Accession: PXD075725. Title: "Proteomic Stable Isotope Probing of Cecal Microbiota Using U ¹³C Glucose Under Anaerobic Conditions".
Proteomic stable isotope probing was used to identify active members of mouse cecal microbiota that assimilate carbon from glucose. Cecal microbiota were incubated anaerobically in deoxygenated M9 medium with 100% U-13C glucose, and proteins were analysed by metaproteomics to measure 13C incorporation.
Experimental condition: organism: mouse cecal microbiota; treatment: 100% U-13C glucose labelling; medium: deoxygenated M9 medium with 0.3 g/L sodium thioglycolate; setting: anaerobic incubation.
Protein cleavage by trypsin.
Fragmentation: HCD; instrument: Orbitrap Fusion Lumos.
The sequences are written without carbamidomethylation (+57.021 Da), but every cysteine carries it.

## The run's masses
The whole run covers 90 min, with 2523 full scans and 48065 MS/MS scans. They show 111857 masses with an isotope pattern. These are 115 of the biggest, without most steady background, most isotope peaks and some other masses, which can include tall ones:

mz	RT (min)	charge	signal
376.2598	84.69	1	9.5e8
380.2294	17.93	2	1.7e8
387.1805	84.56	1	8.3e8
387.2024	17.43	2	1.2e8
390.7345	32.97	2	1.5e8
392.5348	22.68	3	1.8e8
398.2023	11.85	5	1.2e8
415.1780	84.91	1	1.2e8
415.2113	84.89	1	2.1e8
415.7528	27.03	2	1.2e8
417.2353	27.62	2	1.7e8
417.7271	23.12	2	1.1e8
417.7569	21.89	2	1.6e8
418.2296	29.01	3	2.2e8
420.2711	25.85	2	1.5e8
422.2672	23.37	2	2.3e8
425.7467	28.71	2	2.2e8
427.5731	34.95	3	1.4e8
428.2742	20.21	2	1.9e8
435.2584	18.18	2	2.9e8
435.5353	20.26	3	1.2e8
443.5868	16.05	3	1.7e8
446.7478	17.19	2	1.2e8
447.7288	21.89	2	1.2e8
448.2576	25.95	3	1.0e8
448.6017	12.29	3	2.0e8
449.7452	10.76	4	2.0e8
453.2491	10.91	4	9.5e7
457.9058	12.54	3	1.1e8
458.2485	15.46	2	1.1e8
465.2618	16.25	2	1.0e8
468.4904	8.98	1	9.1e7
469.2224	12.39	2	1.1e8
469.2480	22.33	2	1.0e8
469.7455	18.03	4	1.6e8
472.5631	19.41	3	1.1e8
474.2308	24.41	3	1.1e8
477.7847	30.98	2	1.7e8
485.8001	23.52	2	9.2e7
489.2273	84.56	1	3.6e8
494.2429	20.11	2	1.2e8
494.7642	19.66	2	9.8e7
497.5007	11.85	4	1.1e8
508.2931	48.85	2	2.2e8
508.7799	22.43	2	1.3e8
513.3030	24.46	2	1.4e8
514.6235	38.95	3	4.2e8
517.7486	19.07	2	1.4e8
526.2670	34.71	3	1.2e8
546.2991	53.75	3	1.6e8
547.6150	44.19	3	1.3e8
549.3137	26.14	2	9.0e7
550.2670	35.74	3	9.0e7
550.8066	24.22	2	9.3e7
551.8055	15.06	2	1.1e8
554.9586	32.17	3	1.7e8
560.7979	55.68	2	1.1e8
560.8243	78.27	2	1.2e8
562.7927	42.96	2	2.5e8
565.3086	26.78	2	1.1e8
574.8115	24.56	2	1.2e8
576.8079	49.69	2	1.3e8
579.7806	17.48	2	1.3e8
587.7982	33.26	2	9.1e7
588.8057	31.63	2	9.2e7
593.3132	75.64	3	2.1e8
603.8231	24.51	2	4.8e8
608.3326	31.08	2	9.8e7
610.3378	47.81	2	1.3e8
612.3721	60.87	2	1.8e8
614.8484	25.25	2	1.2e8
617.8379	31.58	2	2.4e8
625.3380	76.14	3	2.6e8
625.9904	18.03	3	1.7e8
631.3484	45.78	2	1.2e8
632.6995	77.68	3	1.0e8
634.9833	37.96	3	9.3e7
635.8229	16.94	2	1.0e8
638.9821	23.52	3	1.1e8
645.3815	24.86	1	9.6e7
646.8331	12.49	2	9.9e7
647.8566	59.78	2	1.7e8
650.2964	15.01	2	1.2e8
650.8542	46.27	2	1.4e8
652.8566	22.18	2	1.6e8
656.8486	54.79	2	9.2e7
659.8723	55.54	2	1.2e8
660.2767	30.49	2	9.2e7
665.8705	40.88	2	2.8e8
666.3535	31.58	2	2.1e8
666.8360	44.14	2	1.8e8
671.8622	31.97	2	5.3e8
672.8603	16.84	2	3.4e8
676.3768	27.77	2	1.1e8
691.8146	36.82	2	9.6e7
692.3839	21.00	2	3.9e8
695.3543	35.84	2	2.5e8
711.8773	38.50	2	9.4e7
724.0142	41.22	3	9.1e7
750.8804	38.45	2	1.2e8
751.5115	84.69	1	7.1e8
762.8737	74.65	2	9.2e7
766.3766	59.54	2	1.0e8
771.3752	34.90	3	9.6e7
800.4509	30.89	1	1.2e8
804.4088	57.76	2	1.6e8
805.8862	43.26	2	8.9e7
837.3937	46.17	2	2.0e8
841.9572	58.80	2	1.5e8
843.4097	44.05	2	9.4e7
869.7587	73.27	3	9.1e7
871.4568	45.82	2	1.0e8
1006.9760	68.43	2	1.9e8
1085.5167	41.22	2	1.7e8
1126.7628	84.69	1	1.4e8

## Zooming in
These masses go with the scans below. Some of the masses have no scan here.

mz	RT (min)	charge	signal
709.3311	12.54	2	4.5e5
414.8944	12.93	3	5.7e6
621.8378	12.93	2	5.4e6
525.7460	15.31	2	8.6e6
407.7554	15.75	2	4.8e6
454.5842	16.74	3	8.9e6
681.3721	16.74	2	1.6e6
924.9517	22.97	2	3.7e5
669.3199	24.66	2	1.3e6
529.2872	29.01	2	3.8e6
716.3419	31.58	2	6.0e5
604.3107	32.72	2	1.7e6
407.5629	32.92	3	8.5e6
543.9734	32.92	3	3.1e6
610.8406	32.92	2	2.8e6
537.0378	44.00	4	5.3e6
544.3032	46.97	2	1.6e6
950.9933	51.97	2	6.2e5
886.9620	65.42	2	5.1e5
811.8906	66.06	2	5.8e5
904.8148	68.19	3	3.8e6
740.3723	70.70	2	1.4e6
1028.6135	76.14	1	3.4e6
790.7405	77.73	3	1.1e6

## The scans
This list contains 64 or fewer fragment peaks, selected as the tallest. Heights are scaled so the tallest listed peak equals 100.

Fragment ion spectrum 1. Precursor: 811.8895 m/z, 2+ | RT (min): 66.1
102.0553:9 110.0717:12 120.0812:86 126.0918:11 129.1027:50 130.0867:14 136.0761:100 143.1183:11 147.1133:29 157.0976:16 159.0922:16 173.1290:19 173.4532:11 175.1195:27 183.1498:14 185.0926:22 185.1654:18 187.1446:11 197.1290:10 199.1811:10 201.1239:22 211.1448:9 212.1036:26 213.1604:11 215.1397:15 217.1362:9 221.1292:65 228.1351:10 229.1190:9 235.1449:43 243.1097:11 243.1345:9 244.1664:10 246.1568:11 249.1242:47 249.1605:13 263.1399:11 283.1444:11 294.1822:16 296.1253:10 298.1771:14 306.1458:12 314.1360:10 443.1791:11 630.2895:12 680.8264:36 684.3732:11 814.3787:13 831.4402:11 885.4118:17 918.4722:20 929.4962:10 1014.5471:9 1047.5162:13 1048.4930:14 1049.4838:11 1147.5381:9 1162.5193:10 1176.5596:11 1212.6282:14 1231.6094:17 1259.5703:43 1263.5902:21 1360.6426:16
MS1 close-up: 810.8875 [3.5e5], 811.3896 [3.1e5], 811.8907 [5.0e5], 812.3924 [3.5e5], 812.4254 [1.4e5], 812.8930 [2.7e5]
Assignments:
ion	m/z
immonium E	102.0553
immonium F	120.0812
y1-H2O	129.1027
y1-NH3	130.0867
immonium Y	136.0761
y1	147.1133
a2	235.1449
b2	263.1399
y2	294.1822
int(PSE-H2O)	296.1253
int(PSE)	314.1360
int(PSEE)	443.1791
y12 2+	680.8264
y6	684.3732
y7	831.4402
y8	918.4722
y9	1047.5162
y10	1176.5596
y11	1263.5902
y12	1360.6426
Likeliest peptide: VYPSEESFSGFVFK
ID confidence: firm, 99%

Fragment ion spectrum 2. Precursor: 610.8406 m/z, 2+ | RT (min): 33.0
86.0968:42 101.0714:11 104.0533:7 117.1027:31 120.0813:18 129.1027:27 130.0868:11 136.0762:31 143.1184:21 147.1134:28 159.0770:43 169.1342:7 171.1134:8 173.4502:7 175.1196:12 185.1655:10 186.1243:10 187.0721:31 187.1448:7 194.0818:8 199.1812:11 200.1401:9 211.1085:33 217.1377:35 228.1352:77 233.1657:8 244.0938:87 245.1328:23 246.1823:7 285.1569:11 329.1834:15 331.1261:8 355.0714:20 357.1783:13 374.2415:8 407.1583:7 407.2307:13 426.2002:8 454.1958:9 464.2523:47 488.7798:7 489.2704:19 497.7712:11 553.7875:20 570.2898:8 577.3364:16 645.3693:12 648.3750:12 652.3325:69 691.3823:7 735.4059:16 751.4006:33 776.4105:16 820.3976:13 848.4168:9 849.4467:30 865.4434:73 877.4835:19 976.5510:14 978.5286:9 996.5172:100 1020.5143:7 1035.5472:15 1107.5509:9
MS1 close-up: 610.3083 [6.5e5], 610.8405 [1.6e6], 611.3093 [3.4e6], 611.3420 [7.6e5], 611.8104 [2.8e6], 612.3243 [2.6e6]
Assignments:
ion	m/z
immonium L/I	86.0968
immonium M	104.0533
y1-H2O	129.1027
y1-NH3	130.0868
y1	147.1134
a2	217.1377
b2	245.1328
y9 2+	488.7798
y5	648.3750
y8	877.4835
y9	976.5510
Likeliest peptide: MLVSAAEMLKK
ID confidence: good, 90%

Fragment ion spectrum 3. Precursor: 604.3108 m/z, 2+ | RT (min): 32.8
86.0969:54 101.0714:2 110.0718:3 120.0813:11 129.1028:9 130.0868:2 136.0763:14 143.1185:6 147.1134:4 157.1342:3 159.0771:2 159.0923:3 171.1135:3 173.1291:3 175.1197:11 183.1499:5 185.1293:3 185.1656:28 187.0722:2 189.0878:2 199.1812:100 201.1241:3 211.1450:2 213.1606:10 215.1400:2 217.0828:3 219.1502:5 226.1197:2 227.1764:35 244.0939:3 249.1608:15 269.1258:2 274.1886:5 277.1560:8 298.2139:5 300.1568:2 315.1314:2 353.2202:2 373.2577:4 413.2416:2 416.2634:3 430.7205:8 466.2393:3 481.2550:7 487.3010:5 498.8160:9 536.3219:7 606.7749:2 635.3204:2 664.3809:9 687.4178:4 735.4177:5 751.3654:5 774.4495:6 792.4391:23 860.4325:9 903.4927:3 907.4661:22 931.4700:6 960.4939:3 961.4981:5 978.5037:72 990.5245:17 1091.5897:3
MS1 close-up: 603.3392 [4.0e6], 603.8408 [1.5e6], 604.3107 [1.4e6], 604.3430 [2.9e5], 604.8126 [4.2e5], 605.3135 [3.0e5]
Assignments:
ion	m/z
immonium L/I	86.0969
immonium Q	101.0714
immonium Y	136.0763
y1	175.1197
a2	249.1608
b2	277.1560
y7 2+	430.7205
y8 2+	466.2393
y5	635.3204
y7	860.4325
y8	931.4700
Likeliest peptide: YIAPQMLESR
ID confidence: good, 90%
Looks chimeric with: LIADGAQYVVR, 2+, precursor 602.84. Ions: b2 227.1764, y2 274.1886, b3 298.2139, y3 373.2577, b4 413.2416, y4 536.3219, y5 664.3809, y6 735.4177, y7 792.4391, y8 907.4661, y9 978.5037, y10 1091.5897

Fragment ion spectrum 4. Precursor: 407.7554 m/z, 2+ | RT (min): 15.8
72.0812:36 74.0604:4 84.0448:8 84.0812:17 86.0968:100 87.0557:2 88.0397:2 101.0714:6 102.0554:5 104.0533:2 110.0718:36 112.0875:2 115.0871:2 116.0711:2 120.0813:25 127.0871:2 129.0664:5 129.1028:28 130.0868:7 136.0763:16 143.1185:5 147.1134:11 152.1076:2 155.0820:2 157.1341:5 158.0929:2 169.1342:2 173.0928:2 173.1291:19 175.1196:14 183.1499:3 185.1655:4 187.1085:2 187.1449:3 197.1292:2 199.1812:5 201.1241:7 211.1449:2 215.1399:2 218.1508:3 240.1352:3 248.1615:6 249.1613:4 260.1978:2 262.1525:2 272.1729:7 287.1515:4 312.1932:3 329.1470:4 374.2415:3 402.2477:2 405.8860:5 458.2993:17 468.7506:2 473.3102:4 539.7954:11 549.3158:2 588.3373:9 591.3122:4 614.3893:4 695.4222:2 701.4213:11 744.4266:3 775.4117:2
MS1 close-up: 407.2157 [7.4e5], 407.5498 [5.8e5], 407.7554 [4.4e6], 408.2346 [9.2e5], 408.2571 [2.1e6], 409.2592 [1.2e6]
Assignments:
ion	m/z
immonium V	72.0812
immonium T	74.0604
immonium K-NH3	84.0812
immonium L/I	86.0968
y1-H2O	129.1028
y1-NH3	130.0868
y1	147.1134
int(VP-CO)	169.1342
a2	173.1291
int(PI-CO)	183.1499
int(IT-CO)	187.1449
int(VP)	197.1292
b2	201.1241
int(PI)	211.1449
int(IT)	215.1399
b3-H2O	240.1352
y2	248.1615
int(PIT)	312.1932
y4	458.2993
y6	614.3893
y7	701.4213
Likeliest peptide: ISGVPITK
ID confidence: fair, 75%
Could also be: other (speculative, 25%)

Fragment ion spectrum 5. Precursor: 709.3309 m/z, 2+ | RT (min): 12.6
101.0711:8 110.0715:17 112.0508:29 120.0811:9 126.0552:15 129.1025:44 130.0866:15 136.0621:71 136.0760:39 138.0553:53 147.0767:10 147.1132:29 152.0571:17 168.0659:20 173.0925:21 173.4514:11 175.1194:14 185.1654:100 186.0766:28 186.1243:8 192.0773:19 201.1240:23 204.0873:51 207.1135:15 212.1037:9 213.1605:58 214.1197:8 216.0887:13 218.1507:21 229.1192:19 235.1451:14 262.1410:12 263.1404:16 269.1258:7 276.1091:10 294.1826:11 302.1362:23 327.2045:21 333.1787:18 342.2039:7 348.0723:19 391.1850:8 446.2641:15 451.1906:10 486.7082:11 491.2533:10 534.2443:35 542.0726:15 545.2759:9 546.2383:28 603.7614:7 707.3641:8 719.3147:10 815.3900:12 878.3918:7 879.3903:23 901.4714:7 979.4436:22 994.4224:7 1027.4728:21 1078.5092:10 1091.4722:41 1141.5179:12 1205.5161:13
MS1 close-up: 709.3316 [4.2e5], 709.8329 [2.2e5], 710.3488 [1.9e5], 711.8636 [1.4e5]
Assignments: -
Likeliest peptide: no reliable match

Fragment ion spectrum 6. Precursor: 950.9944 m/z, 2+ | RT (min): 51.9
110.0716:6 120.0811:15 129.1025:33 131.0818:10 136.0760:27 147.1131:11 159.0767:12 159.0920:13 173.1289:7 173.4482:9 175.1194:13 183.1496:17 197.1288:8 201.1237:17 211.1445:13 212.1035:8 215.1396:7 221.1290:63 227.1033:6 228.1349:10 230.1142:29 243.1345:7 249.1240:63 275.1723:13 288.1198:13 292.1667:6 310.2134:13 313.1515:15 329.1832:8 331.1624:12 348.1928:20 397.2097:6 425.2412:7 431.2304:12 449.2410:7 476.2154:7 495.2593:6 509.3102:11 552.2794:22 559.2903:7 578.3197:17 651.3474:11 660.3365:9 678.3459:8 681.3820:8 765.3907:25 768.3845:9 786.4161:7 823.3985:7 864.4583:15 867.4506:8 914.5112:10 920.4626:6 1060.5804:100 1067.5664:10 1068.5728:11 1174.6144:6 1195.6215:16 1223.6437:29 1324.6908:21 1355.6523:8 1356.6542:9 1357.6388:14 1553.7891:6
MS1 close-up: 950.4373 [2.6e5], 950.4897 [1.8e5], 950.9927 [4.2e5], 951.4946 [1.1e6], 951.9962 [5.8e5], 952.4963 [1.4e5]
Assignments:
ion	m/z
immonium F	120.0811
immonium Y	136.0760
int(VT-CO)	173.1289
int(PV)	197.1288
int(VT)	201.1237
int(TQ-H2O)	212.1035
a2	221.1290
int(TQ)	230.1142
b2	249.1240
y2	275.1723
int(YK)	292.1667
int(TQT-H2O)	313.1515
int(VTQ)	329.1832
int(TQT)	331.1624
b3	348.1928
b4-H2O	431.2304
b4	449.2410
y4	495.2593
int(PVVNV)	509.3102
y5	552.2794
b5-H2O	559.2903
y6	651.3474
b6-H2O	660.3365
b6	678.3459
y7	765.3907
b7-H2O	823.3985
y8	864.4583
y10	1060.5804
y11	1223.6437
y12	1324.6908
y14	1553.7891
Likeliest peptide: TFVTQTYPVVNVGGYKQ
ID confidence: firm, 99%

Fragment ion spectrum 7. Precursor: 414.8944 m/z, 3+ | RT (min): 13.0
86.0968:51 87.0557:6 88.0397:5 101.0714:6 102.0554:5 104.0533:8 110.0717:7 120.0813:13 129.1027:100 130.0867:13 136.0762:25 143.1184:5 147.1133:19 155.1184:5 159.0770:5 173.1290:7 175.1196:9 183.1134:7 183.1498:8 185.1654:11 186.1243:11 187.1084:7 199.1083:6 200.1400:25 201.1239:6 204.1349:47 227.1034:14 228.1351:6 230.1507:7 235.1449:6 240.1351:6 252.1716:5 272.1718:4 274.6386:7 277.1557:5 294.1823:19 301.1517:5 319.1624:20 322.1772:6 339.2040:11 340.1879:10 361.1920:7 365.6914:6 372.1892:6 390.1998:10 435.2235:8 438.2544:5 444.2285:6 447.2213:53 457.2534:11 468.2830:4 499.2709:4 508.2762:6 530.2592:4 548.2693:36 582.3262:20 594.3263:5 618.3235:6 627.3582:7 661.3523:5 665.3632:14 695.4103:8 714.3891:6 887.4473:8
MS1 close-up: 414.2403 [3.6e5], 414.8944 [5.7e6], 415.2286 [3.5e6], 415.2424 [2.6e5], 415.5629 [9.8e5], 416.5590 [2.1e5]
Assignments:
ion	m/z
immonium L/I	86.0968
a1	87.0557
immonium D	88.0397
immonium E	102.0554
y1-H2O	129.1027
y1-NH3	130.0867
y1	147.1133
int(TG)	159.0770
y2-H2O	186.1243
y2-NH3	187.1084
int(PE-CO)	199.1083
a2	200.1400
y2	204.1349
int(PE)	227.1034
b2	228.1351
y6 2+	274.6386
y3-H2O	301.1517
y3	319.1624
y7-H2O 2+	322.1772
b3-NH3	339.2040
int(PEL)	340.1879
y4-H2O	372.1892
y4	390.1998
y9-H2O 2+	435.2235
y9 2+	444.2285
y5	447.2213
int(LKPE)	468.2830
y10-H2O 2+	499.2709
y10 2+	508.2762
y6-H2O	530.2592
y6	548.2693
b5	582.3262
y7	661.3523
b6	695.4103
y9	887.4473
Likeliest peptide: NLKPELTGADGK
ID confidence: firm, 99%

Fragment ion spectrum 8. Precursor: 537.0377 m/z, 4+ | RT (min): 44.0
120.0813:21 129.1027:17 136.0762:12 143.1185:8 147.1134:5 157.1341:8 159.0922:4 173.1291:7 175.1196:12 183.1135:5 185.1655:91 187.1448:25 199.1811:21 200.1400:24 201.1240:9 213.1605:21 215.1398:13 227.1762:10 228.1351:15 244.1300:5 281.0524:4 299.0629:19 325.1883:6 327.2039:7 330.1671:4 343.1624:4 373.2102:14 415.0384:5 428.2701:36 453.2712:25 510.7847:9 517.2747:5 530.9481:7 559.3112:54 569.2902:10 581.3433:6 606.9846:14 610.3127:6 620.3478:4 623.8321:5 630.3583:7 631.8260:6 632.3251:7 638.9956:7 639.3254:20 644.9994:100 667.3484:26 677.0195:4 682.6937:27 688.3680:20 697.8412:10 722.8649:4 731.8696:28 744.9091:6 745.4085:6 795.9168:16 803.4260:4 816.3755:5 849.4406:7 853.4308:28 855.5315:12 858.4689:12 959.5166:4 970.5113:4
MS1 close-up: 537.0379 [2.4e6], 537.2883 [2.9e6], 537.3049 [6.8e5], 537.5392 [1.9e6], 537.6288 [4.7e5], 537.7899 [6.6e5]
Assignments: -
Likeliest peptide: no peptide assigned

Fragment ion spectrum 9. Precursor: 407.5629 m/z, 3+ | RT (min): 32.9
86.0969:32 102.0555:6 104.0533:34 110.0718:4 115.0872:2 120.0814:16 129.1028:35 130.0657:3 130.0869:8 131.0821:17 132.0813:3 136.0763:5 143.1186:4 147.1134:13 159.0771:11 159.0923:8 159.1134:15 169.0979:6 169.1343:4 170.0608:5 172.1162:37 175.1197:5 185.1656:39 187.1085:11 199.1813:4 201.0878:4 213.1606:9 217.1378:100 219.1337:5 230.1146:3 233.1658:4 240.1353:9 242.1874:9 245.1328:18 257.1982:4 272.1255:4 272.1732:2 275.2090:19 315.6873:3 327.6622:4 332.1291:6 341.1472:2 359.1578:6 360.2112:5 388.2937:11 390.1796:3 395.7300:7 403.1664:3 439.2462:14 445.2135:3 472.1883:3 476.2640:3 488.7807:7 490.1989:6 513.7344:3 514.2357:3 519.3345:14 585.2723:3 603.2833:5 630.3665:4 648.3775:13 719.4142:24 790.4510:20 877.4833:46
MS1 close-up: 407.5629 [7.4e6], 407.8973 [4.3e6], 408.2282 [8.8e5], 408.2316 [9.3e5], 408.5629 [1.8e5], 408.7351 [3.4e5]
The same neutral mass as scan 2, at another charge and at about the same time. Recurring here: scan 2's b2, y1, y5, y8 and y9 2+.
Assignments:
ion	m/z
immonium L/I	86.0969
immonium E	102.0555
immonium M	104.0533
y1-H2O	129.1028
y1-NH3	130.0869
int(SA-CO)	131.0821
y1	147.1134
int(SA)	159.0771
int(VS-CO)	159.1134
int(VS-H2O)	169.0979
int(LV-CO)	185.1656
int(VS)	187.1085
int(AE)	201.0878
int(LV)	213.1606
a2	217.1378
int(SAA)	230.1146
int(LK)	242.1874
b2	245.1328
y2-H2O	257.1982
int(AAE)	272.1255
y2	275.2090
y5-H2O 2+	315.6873
int(AEM)	332.1291
int(SAAE)	359.1578
y6 2+	360.2112
y3	388.2937
y7 2+	395.7300
int(AAEM)	403.1664
y8 2+	439.2462
int(AEML)	445.2135
y9 2+	488.7807
y4	519.3345
y5-H2O	630.3665
y5	648.3775
y6	719.4142
y7	790.4510
y8	877.4833
Likeliest peptide: MLVSAAEMLKK
ID confidence: firm, 99%

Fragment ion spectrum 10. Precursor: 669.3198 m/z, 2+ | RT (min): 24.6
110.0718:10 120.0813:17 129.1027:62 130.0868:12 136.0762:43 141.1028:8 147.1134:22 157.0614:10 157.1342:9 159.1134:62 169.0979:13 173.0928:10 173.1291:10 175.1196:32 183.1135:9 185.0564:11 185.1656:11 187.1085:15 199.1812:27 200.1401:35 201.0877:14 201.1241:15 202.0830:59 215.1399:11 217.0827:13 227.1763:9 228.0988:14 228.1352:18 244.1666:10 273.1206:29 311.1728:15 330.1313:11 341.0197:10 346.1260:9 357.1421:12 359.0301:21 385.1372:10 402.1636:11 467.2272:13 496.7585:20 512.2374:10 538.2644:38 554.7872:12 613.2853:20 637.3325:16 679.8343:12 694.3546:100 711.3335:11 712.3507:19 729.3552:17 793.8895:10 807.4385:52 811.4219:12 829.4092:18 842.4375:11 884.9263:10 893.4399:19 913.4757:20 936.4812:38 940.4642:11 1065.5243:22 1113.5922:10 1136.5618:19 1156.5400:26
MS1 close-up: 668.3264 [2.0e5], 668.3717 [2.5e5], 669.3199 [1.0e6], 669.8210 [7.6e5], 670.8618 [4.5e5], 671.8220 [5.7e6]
Assignments:
ion	m/z
immonium Y	136.0762
y1	175.1196
b2-NH3	185.0564
b2	202.0830
int(GVA)	228.1352
b3	273.1206
int(AEE)	330.1313
b4-NH3	385.1372
b4	402.1636
y3	467.2272
y4	538.2644
y5	637.3325
y6	694.3546
y7	807.4385
y8	936.4812
y9	1065.5243
y10	1136.5618
Likeliest peptide: SNAEELGVAYER
ID confidence: firm, 99%

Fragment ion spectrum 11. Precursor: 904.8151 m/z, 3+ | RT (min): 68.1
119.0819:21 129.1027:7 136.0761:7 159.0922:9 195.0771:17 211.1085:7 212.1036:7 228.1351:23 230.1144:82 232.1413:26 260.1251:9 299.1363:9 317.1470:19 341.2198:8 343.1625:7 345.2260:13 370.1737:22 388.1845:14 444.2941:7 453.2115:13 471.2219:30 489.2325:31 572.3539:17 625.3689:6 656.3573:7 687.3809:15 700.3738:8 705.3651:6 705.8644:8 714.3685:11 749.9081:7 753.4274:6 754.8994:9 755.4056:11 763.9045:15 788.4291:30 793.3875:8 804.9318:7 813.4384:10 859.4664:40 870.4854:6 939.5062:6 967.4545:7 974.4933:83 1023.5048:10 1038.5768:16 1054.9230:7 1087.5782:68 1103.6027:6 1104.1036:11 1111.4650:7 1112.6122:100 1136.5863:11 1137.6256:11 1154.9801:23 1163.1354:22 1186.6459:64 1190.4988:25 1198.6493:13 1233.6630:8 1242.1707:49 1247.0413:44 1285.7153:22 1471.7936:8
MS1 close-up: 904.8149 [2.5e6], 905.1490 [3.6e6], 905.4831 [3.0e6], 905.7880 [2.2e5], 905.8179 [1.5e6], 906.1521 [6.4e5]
Assignments:
ion	m/z
immonium W	159.0922
b2-H2O	212.1036
int(IN)	228.1351
b2	230.1144
y2	232.1413
int(SAT)	260.1251
b3-H2O	299.1363
b3	317.1470
int(QVL)	341.2198
int(DQV)	343.1625
y3	345.2260
b4-H2O	370.1737
b4	388.1845
y4	444.2941
b5-H2O	471.2219
b5	489.2325
y5	572.3539
int(PATINK)	625.3689
y6	687.3809
b13-H2O 2+	705.3651
b13-H2O 2+ iso1	705.8644
b13 2+	714.3685
b14-H2O 2+	754.8994
b14-H2O 2+ iso1	755.4056
b14 2+	763.9045
y7	788.4291
b15-NH3 2+	804.9318
b15 2+	813.4384
y8	859.4664
y9	974.4933
y10	1087.5782
y20-H2O 2+	1103.6027
y20-NH3 2+	1104.1036
y20 2+	1112.6122
y21 2+	1163.1354
y11	1186.6459
y22 2+	1198.6493
y23-NH3 2+	1233.6630
y23 2+	1242.1707
y12	1285.7153
y13	1471.7936
Likeliest peptide: TQSATPATINKQWVVIDATDQVLGR
ID confidence: firm, 99%

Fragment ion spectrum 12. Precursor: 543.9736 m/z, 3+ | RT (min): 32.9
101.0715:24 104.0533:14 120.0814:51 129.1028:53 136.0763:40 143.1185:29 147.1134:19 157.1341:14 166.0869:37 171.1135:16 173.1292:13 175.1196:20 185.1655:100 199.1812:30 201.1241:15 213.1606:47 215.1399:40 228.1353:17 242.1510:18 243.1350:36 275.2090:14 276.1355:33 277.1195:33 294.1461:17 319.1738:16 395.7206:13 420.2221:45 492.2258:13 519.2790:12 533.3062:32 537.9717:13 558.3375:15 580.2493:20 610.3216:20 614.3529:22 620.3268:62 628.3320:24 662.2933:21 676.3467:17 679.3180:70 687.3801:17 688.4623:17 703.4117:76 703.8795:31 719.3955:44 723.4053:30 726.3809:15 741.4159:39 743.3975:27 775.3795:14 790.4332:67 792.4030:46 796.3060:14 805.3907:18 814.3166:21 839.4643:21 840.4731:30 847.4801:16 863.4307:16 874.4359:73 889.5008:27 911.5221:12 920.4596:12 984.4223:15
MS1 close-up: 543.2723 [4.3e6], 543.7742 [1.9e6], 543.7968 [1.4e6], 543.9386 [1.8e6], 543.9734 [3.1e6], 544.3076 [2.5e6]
Assignments:
ion	m/z
y1-H2O	129.1028
y1	147.1134
y2	275.2090
y7 2+	395.7206
y4	519.2790
p-H2O 3+	537.9717
y10 2+	558.3375
b6-H2O	610.3216
y5	620.3268
b6	628.3320
y6	719.3955
b7-H2O	723.4053
b7	741.4159
y7	790.4332
y8	889.5008
b9	911.5221
Likeliest peptide: EAAKDLIVAVTDEKK
ID confidence: firm, 99%

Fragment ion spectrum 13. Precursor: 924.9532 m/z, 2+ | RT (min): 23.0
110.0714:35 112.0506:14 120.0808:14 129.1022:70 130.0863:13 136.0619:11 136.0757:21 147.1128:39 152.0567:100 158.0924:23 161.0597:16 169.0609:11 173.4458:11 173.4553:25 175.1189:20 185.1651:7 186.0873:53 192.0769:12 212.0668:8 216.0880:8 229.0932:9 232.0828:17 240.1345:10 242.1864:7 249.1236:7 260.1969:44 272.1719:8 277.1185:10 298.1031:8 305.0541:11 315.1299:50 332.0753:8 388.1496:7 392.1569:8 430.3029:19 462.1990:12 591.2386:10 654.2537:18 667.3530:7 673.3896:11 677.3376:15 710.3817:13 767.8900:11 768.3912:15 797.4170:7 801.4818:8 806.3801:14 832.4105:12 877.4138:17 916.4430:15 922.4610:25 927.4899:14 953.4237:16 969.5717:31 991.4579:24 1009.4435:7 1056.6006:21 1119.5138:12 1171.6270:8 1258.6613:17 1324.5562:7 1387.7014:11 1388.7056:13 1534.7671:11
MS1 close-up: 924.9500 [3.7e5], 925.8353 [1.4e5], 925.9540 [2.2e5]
Assignments: -
Likeliest peptide: unknown

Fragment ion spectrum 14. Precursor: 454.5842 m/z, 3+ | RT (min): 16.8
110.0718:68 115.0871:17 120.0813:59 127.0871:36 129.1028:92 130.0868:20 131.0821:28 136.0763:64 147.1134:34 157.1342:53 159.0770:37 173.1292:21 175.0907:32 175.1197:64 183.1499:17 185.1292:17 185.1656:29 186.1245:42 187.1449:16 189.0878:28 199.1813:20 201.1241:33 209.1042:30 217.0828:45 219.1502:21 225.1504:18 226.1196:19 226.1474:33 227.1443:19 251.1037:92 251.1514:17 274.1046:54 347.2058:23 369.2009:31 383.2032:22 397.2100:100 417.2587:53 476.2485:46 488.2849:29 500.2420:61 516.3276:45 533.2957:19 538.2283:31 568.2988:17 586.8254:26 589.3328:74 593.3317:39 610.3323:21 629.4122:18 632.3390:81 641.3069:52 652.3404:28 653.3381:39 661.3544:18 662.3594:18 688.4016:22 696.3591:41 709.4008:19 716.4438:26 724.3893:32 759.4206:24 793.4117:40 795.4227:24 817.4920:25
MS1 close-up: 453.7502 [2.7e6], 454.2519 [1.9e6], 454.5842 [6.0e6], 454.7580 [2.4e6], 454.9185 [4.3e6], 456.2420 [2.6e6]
Assignments:
ion	m/z
a2	131.0821
b2	159.0770
y1	175.1197
b3	274.1046
y4	417.2587
y10 2+	488.2849
y5	516.3276
y12-H2O 2+	593.3317
y6	629.4122
y7	716.4438
y8	817.4920
Likeliest peptide: TGDLGTTSLVGGKR
ID confidence: firm, 99%

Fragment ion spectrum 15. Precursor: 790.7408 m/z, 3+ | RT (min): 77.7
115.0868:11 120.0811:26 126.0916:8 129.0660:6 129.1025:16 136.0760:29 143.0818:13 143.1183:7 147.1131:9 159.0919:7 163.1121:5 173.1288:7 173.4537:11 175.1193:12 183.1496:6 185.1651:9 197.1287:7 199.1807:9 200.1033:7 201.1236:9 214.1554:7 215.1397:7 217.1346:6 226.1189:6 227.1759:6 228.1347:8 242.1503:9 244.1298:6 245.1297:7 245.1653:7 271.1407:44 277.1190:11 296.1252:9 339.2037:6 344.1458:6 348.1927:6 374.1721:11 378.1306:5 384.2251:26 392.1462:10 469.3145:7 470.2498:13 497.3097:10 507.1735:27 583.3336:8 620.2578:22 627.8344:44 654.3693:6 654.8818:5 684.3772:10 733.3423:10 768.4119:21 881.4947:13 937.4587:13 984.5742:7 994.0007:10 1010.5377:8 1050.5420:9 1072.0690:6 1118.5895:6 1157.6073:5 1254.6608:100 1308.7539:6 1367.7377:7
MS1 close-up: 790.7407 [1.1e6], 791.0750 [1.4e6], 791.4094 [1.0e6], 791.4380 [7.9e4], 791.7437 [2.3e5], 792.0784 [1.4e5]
Assignments:
ion	m/z
a2	115.0868
immonium F	120.0811
b2	143.0818
int(LS-CO)	173.1288
y1	175.1193
int(LL-CO)	199.1807
int(AQ)	200.1033
int(LS)	201.1236
int(QL-CO)	214.1554
int(PF-CO)	217.1346
int(LL)	227.1759
int(IN)	228.1347
int(QL)	242.1503
int(PF)	245.1297
b3	271.1407
int(FE)	277.1190
int(LDD)	344.1458
int(PFE)	374.1721
int(DDF)	378.1306
b4	384.2251
int(DFE)	392.1462
a5	469.3145
y4	470.2498
b5	497.3097
int(DDFE)	507.1735
y5	583.3336
y11 2+	627.8344
y6	654.3693
y12 2+	684.3772
y7	768.4119
y8	881.4947
y16 2+	937.4587
y17 2+	994.0007
y9	1010.5377
y18 2+	1050.5420
y10	1157.6073
y11	1254.6608
y12	1367.7377
Likeliest peptide: AAQLLDDFEIPFEINALSAHR
ID confidence: firm, 99%

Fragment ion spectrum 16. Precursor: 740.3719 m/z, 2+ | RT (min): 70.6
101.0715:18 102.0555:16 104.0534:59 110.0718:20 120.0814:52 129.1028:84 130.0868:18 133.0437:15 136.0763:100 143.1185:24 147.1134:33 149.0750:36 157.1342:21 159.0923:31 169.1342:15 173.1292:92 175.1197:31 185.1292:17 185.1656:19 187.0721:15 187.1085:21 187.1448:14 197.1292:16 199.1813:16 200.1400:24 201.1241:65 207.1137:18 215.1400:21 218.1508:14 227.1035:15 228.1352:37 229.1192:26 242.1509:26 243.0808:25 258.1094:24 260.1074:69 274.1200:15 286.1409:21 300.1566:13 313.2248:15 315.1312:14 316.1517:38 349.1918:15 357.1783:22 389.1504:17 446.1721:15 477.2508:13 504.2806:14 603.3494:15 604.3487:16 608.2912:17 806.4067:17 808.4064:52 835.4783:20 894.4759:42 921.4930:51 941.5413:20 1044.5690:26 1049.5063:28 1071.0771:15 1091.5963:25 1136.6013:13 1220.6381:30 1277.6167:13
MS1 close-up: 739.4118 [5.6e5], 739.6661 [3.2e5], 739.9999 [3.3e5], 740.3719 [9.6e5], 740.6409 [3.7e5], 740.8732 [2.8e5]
Assignments:
ion	m/z
immonium Q	101.0715
immonium E	102.0555
immonium M	104.0534
y1-H2O	129.1028
y1-NH3	130.0868
y1	147.1134
y2-H2O	200.1400
y2-NH3	201.1241
y2	218.1508
b2-NH3	243.0808
b2	260.1074
int(EGI)	300.1566
int(QEG)	315.1312
y3	349.1918
b3	389.1504
b4	446.1721
y4	477.2508
y5	608.2912
y7	808.4064
y8	921.4930
y10	1091.5963
y11	1220.6381
Likeliest peptide: MQEGIISLMQMAK
ID confidence: firm, 99%
Looks chimeric with: TVDLGWSDLGTWK, 2+, precursor 739.37. Ions: b3 316.1517, y5 604.3487, y7 806.4067, y9 1049.5063, y11 1277.6167

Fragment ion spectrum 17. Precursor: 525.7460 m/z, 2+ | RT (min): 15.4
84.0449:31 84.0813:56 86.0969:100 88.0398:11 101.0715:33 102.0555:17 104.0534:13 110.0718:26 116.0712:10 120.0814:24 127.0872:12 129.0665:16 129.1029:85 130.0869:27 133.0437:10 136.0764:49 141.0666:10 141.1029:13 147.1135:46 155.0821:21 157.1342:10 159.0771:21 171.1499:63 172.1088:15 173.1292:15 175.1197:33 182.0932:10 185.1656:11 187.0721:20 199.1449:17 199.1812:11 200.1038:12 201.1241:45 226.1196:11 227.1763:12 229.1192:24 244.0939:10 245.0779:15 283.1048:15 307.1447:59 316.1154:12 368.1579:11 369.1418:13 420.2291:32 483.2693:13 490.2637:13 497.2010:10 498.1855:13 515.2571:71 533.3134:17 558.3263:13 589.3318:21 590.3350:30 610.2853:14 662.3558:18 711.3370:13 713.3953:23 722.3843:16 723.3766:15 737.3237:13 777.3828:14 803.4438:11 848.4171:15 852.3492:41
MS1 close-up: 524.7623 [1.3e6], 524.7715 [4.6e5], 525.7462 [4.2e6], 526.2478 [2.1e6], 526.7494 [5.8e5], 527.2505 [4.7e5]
Assignments:
ion	m/z
immonium E-H2O	84.0449
immonium D	88.0398
immonium E	102.0555
immonium F	120.0814
a2	171.1499
y1	175.1197
b2	199.1449
y6	737.3237
y7	852.3492
Likeliest peptide: VVDFNGEDR
ID confidence: good, 90%

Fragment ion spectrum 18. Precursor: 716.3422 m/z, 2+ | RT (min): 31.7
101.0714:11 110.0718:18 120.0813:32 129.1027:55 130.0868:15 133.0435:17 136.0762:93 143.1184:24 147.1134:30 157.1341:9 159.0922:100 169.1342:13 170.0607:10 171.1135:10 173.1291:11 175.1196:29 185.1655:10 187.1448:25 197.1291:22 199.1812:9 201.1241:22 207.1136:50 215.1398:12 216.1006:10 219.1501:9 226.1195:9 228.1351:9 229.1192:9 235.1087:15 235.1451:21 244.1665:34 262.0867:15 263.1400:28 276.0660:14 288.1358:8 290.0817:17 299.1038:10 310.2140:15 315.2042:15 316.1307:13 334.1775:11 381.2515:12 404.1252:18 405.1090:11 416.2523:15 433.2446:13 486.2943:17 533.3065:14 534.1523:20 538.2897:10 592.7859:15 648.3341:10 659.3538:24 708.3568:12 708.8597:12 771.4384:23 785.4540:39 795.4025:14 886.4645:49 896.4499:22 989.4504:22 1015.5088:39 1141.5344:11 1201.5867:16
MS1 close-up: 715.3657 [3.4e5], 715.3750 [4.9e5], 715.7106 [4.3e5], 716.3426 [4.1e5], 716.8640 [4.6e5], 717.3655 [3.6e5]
Assignments:
ion	m/z
immonium Q	101.0714
y1-H2O	129.1027
y1-NH3	130.0868
a1	133.0435
y1	147.1134
b2	276.0660
b3	405.1090
b4	534.1523
y7	785.4540
Likeliest peptide: CDEEIPQSVLNK
ID confidence: fair, 75%
Could also be: other (speculative, 25%)
Looks chimeric with: CENMTFDTGISR, 2+, precursor 715.80. Ions: y1 175.1196, b2 290.0817, b3 404.1252, y5 533.3065, y6 648.3341, y7 795.4025, y8 896.4499, y10 1141.5344

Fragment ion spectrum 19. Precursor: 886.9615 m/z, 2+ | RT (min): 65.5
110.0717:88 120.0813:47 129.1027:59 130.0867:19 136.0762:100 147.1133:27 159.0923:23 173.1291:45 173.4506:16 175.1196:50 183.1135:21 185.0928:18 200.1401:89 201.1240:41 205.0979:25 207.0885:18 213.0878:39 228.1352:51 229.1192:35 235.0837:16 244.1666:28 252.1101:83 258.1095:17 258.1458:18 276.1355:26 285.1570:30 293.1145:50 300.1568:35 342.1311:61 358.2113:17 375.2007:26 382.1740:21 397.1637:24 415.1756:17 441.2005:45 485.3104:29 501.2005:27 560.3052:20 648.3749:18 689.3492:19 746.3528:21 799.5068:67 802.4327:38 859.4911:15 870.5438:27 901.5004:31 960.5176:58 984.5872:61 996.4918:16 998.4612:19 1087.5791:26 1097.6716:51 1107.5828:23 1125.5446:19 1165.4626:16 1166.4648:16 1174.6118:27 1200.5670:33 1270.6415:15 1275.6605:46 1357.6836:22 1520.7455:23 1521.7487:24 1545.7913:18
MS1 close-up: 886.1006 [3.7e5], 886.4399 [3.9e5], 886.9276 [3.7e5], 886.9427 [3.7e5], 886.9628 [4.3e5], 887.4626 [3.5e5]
Assignments:
ion	m/z
y1-H2O	129.1027
y1-NH3	130.0867
y1	147.1133
immonium W	159.0923
a2	200.1401
b2	228.1352
y2	244.1666
int(GVT)	258.1458
b3	285.1570
y3	358.2113
b5-NH3	382.1740
y5	560.3052
y6	689.3492
y7	802.4327
y8	901.5004
y9	1087.5791
y10	1174.6118
y11	1275.6605
y15	1545.7913
Likeliest peptide: NLGGGVTSWVLETTNPK
ID confidence: firm, 99%
Looks chimeric with: HNYSYFPIFIDAER, 2+, precursor 886.43. Ions: y1 175.1196, b2 252.1101, y3 375.2007, b3 415.1756, y8 960.5176, y9 1107.5828, y10 1270.6415, y11 1357.6836, y12 1520.7455

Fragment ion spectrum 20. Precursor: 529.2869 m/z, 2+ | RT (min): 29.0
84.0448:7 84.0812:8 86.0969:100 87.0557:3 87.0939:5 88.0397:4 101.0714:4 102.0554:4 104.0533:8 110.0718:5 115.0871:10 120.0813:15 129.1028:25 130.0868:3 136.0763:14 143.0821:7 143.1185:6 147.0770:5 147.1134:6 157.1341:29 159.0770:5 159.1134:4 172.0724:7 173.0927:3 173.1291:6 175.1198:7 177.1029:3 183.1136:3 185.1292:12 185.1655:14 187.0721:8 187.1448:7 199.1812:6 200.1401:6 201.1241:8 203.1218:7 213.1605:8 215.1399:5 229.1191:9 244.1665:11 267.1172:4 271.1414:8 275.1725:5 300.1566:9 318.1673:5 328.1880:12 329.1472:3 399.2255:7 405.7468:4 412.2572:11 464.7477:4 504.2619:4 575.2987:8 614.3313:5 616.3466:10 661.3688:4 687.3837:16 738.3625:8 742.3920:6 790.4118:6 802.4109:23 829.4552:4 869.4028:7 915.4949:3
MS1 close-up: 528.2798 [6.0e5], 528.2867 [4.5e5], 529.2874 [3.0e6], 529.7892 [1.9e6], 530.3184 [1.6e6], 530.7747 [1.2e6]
Assignments:
ion	m/z
immonium K-NH3	84.0812
immonium L/I	86.0969
immonium D	88.0397
a2	115.0871
immonium F	120.0813
y1-H2O	129.1028
y1-NH3	130.0868
b2	143.0821
y1	147.1134
y2	244.1665
int(AID)	300.1566
y4	412.2572
y6	616.3466
y7	687.3837
y8	802.4109
y9	915.4949
Likeliest peptide: AAIDAGFPAPK
ID confidence: firm, 99%

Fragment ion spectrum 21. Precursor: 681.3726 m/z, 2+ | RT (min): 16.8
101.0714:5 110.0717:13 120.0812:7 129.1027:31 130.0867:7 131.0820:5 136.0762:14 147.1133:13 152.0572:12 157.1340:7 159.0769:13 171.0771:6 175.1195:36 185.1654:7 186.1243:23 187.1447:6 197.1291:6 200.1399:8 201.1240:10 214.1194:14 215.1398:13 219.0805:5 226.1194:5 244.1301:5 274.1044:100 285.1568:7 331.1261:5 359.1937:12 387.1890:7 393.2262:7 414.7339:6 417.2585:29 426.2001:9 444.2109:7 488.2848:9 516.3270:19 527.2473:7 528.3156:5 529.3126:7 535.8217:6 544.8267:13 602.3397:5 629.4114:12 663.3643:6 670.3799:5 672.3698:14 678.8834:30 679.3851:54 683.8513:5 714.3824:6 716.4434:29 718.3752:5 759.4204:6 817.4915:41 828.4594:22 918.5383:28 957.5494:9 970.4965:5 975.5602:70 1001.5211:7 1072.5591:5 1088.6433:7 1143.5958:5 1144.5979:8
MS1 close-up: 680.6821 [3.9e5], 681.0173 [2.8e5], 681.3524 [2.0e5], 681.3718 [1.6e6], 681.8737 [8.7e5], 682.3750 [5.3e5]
The same neutral mass as scan 14, in a different charge state and at about the same time. Shared peaks include that scan's b3, y1, y4, y5, y6, y7, y8 and y10 2+.
Assignments:
ion	m/z
a2	131.0820
b2	159.0769
y1	175.1195
int(GK)	186.1243
int(SL)	201.1240
int(VGG)	214.1194
b3	274.1044
a4	359.1937
b4	387.1890
y4	417.2585
b5-H2O	426.2001
b5	444.2109
y10 2+	488.2848
y5	516.3270
b6-H2O	527.2473
y11-H2O 2+	535.8217
y11 2+	544.8267
y12 2+	602.3397
y6	629.4114
p-H2O 2+	672.3698
y7	716.4434
y8	817.4915
y9	918.5383
y10-H2O	957.5494
y10	975.5602
y11	1088.6433
Likeliest peptide: TGDLGTTSLVGGKR
ID confidence: firm, 99%

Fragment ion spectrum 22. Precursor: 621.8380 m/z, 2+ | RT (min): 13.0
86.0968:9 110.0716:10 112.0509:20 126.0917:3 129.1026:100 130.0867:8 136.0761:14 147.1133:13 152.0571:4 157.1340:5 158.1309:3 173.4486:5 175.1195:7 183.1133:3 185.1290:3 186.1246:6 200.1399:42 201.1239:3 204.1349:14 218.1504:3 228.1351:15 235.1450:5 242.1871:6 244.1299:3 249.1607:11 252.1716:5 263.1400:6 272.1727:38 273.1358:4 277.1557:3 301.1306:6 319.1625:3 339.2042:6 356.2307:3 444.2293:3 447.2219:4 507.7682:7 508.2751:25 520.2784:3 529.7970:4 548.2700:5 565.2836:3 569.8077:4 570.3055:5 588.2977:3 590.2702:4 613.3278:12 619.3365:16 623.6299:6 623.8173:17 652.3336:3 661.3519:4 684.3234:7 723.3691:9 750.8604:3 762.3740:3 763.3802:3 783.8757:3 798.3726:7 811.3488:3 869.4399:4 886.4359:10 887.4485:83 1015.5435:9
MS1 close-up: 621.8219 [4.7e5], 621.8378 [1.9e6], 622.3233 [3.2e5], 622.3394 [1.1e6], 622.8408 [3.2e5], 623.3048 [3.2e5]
Same neutral mass as scan 7, in a different charge state and at about the same time. The peaks in common include scan 7's y2, y3, y5, y6, y7, y9, y9 2+ and y10 2+.
Assignments:
ion	m/z
immonium L/I	86.0968
y1-H2O	129.1026
y1-NH3	130.0867
y1	147.1133
y2-H2O	186.1246
a2	200.1399
y2	204.1349
b2	228.1351
y3	319.1625
b3-NH3	339.2042
b3	356.2307
y9 2+	444.2293
y5	447.2219
y10 2+	508.2751
b10 2+	520.2784
y6	548.2700
p-NH3 2+	613.3278
y7	661.3519
y9-H2O	869.4399
y9	887.4485
y10	1015.5435
Likeliest peptide: NLKPELTGADGK
ID confidence: firm, 99%

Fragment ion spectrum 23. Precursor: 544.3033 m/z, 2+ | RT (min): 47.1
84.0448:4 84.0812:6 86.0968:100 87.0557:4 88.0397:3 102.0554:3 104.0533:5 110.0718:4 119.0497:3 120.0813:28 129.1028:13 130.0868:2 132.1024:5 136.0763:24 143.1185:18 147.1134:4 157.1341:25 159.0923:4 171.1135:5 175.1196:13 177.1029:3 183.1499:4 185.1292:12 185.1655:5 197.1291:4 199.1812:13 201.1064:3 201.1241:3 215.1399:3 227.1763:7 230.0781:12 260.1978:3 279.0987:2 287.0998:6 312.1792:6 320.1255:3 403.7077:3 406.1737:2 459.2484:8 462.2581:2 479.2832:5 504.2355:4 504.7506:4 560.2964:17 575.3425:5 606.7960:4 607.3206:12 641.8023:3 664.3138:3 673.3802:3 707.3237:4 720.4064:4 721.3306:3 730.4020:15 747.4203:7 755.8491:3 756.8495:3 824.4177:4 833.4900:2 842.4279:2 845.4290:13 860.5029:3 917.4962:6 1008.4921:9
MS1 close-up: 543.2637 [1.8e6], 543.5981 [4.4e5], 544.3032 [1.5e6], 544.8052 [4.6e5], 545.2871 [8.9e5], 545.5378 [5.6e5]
Assignments:
ion	m/z
immonium K-NH3	84.0812
immonium L/I	86.0968
immonium N	87.0557
immonium D	88.0397
y1-H2O	129.1028
y1-NH3	130.0868
a2	143.1185
y1	147.1134
b2	171.1135
y2	260.1978
y8 2+	459.2484
y4	462.2581
y5	575.3425
y8	917.4962
Likeliest peptide: AVDNILSDIK
ID confidence: fair, 65%
Could also be: other (speculative, 35%)

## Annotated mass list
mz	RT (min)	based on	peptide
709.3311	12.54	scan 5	no label
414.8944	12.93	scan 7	NLKPELTGADGK
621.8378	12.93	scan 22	NLKPELTGADGK
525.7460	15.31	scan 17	VVDFNGEDR
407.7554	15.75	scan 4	ISGVPITK (uncertain)
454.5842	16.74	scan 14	TGDLGTTSLVGGKR
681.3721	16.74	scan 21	TGDLGTTSLVGGKR
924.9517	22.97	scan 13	no label
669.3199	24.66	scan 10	SNAEELGVAYER
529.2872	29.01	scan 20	AAIDAGFPAPK
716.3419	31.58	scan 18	CDEEIPQSVLNK (uncertain)
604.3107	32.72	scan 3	YIAPQMLESR
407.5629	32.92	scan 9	MLVSAAEMLKK
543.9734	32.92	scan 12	EAAKDLIVAVTDEKK
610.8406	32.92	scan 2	MLVSAAEMLKK
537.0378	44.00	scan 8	no label
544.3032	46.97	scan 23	AVDNILSDIK (uncertain)
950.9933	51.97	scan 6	TFVTQTYPVVNVGGYKQ
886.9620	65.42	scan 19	NLGGGVTSWVLETTNPK
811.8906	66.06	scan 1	VYPSEESFSGFVFK
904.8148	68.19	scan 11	TQSATPATINKQWVVIDATDQVLGR
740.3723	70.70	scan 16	MQEGIISLMQMAK
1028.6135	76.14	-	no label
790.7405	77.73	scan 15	AAQLLDDFEIPFEINALSAHR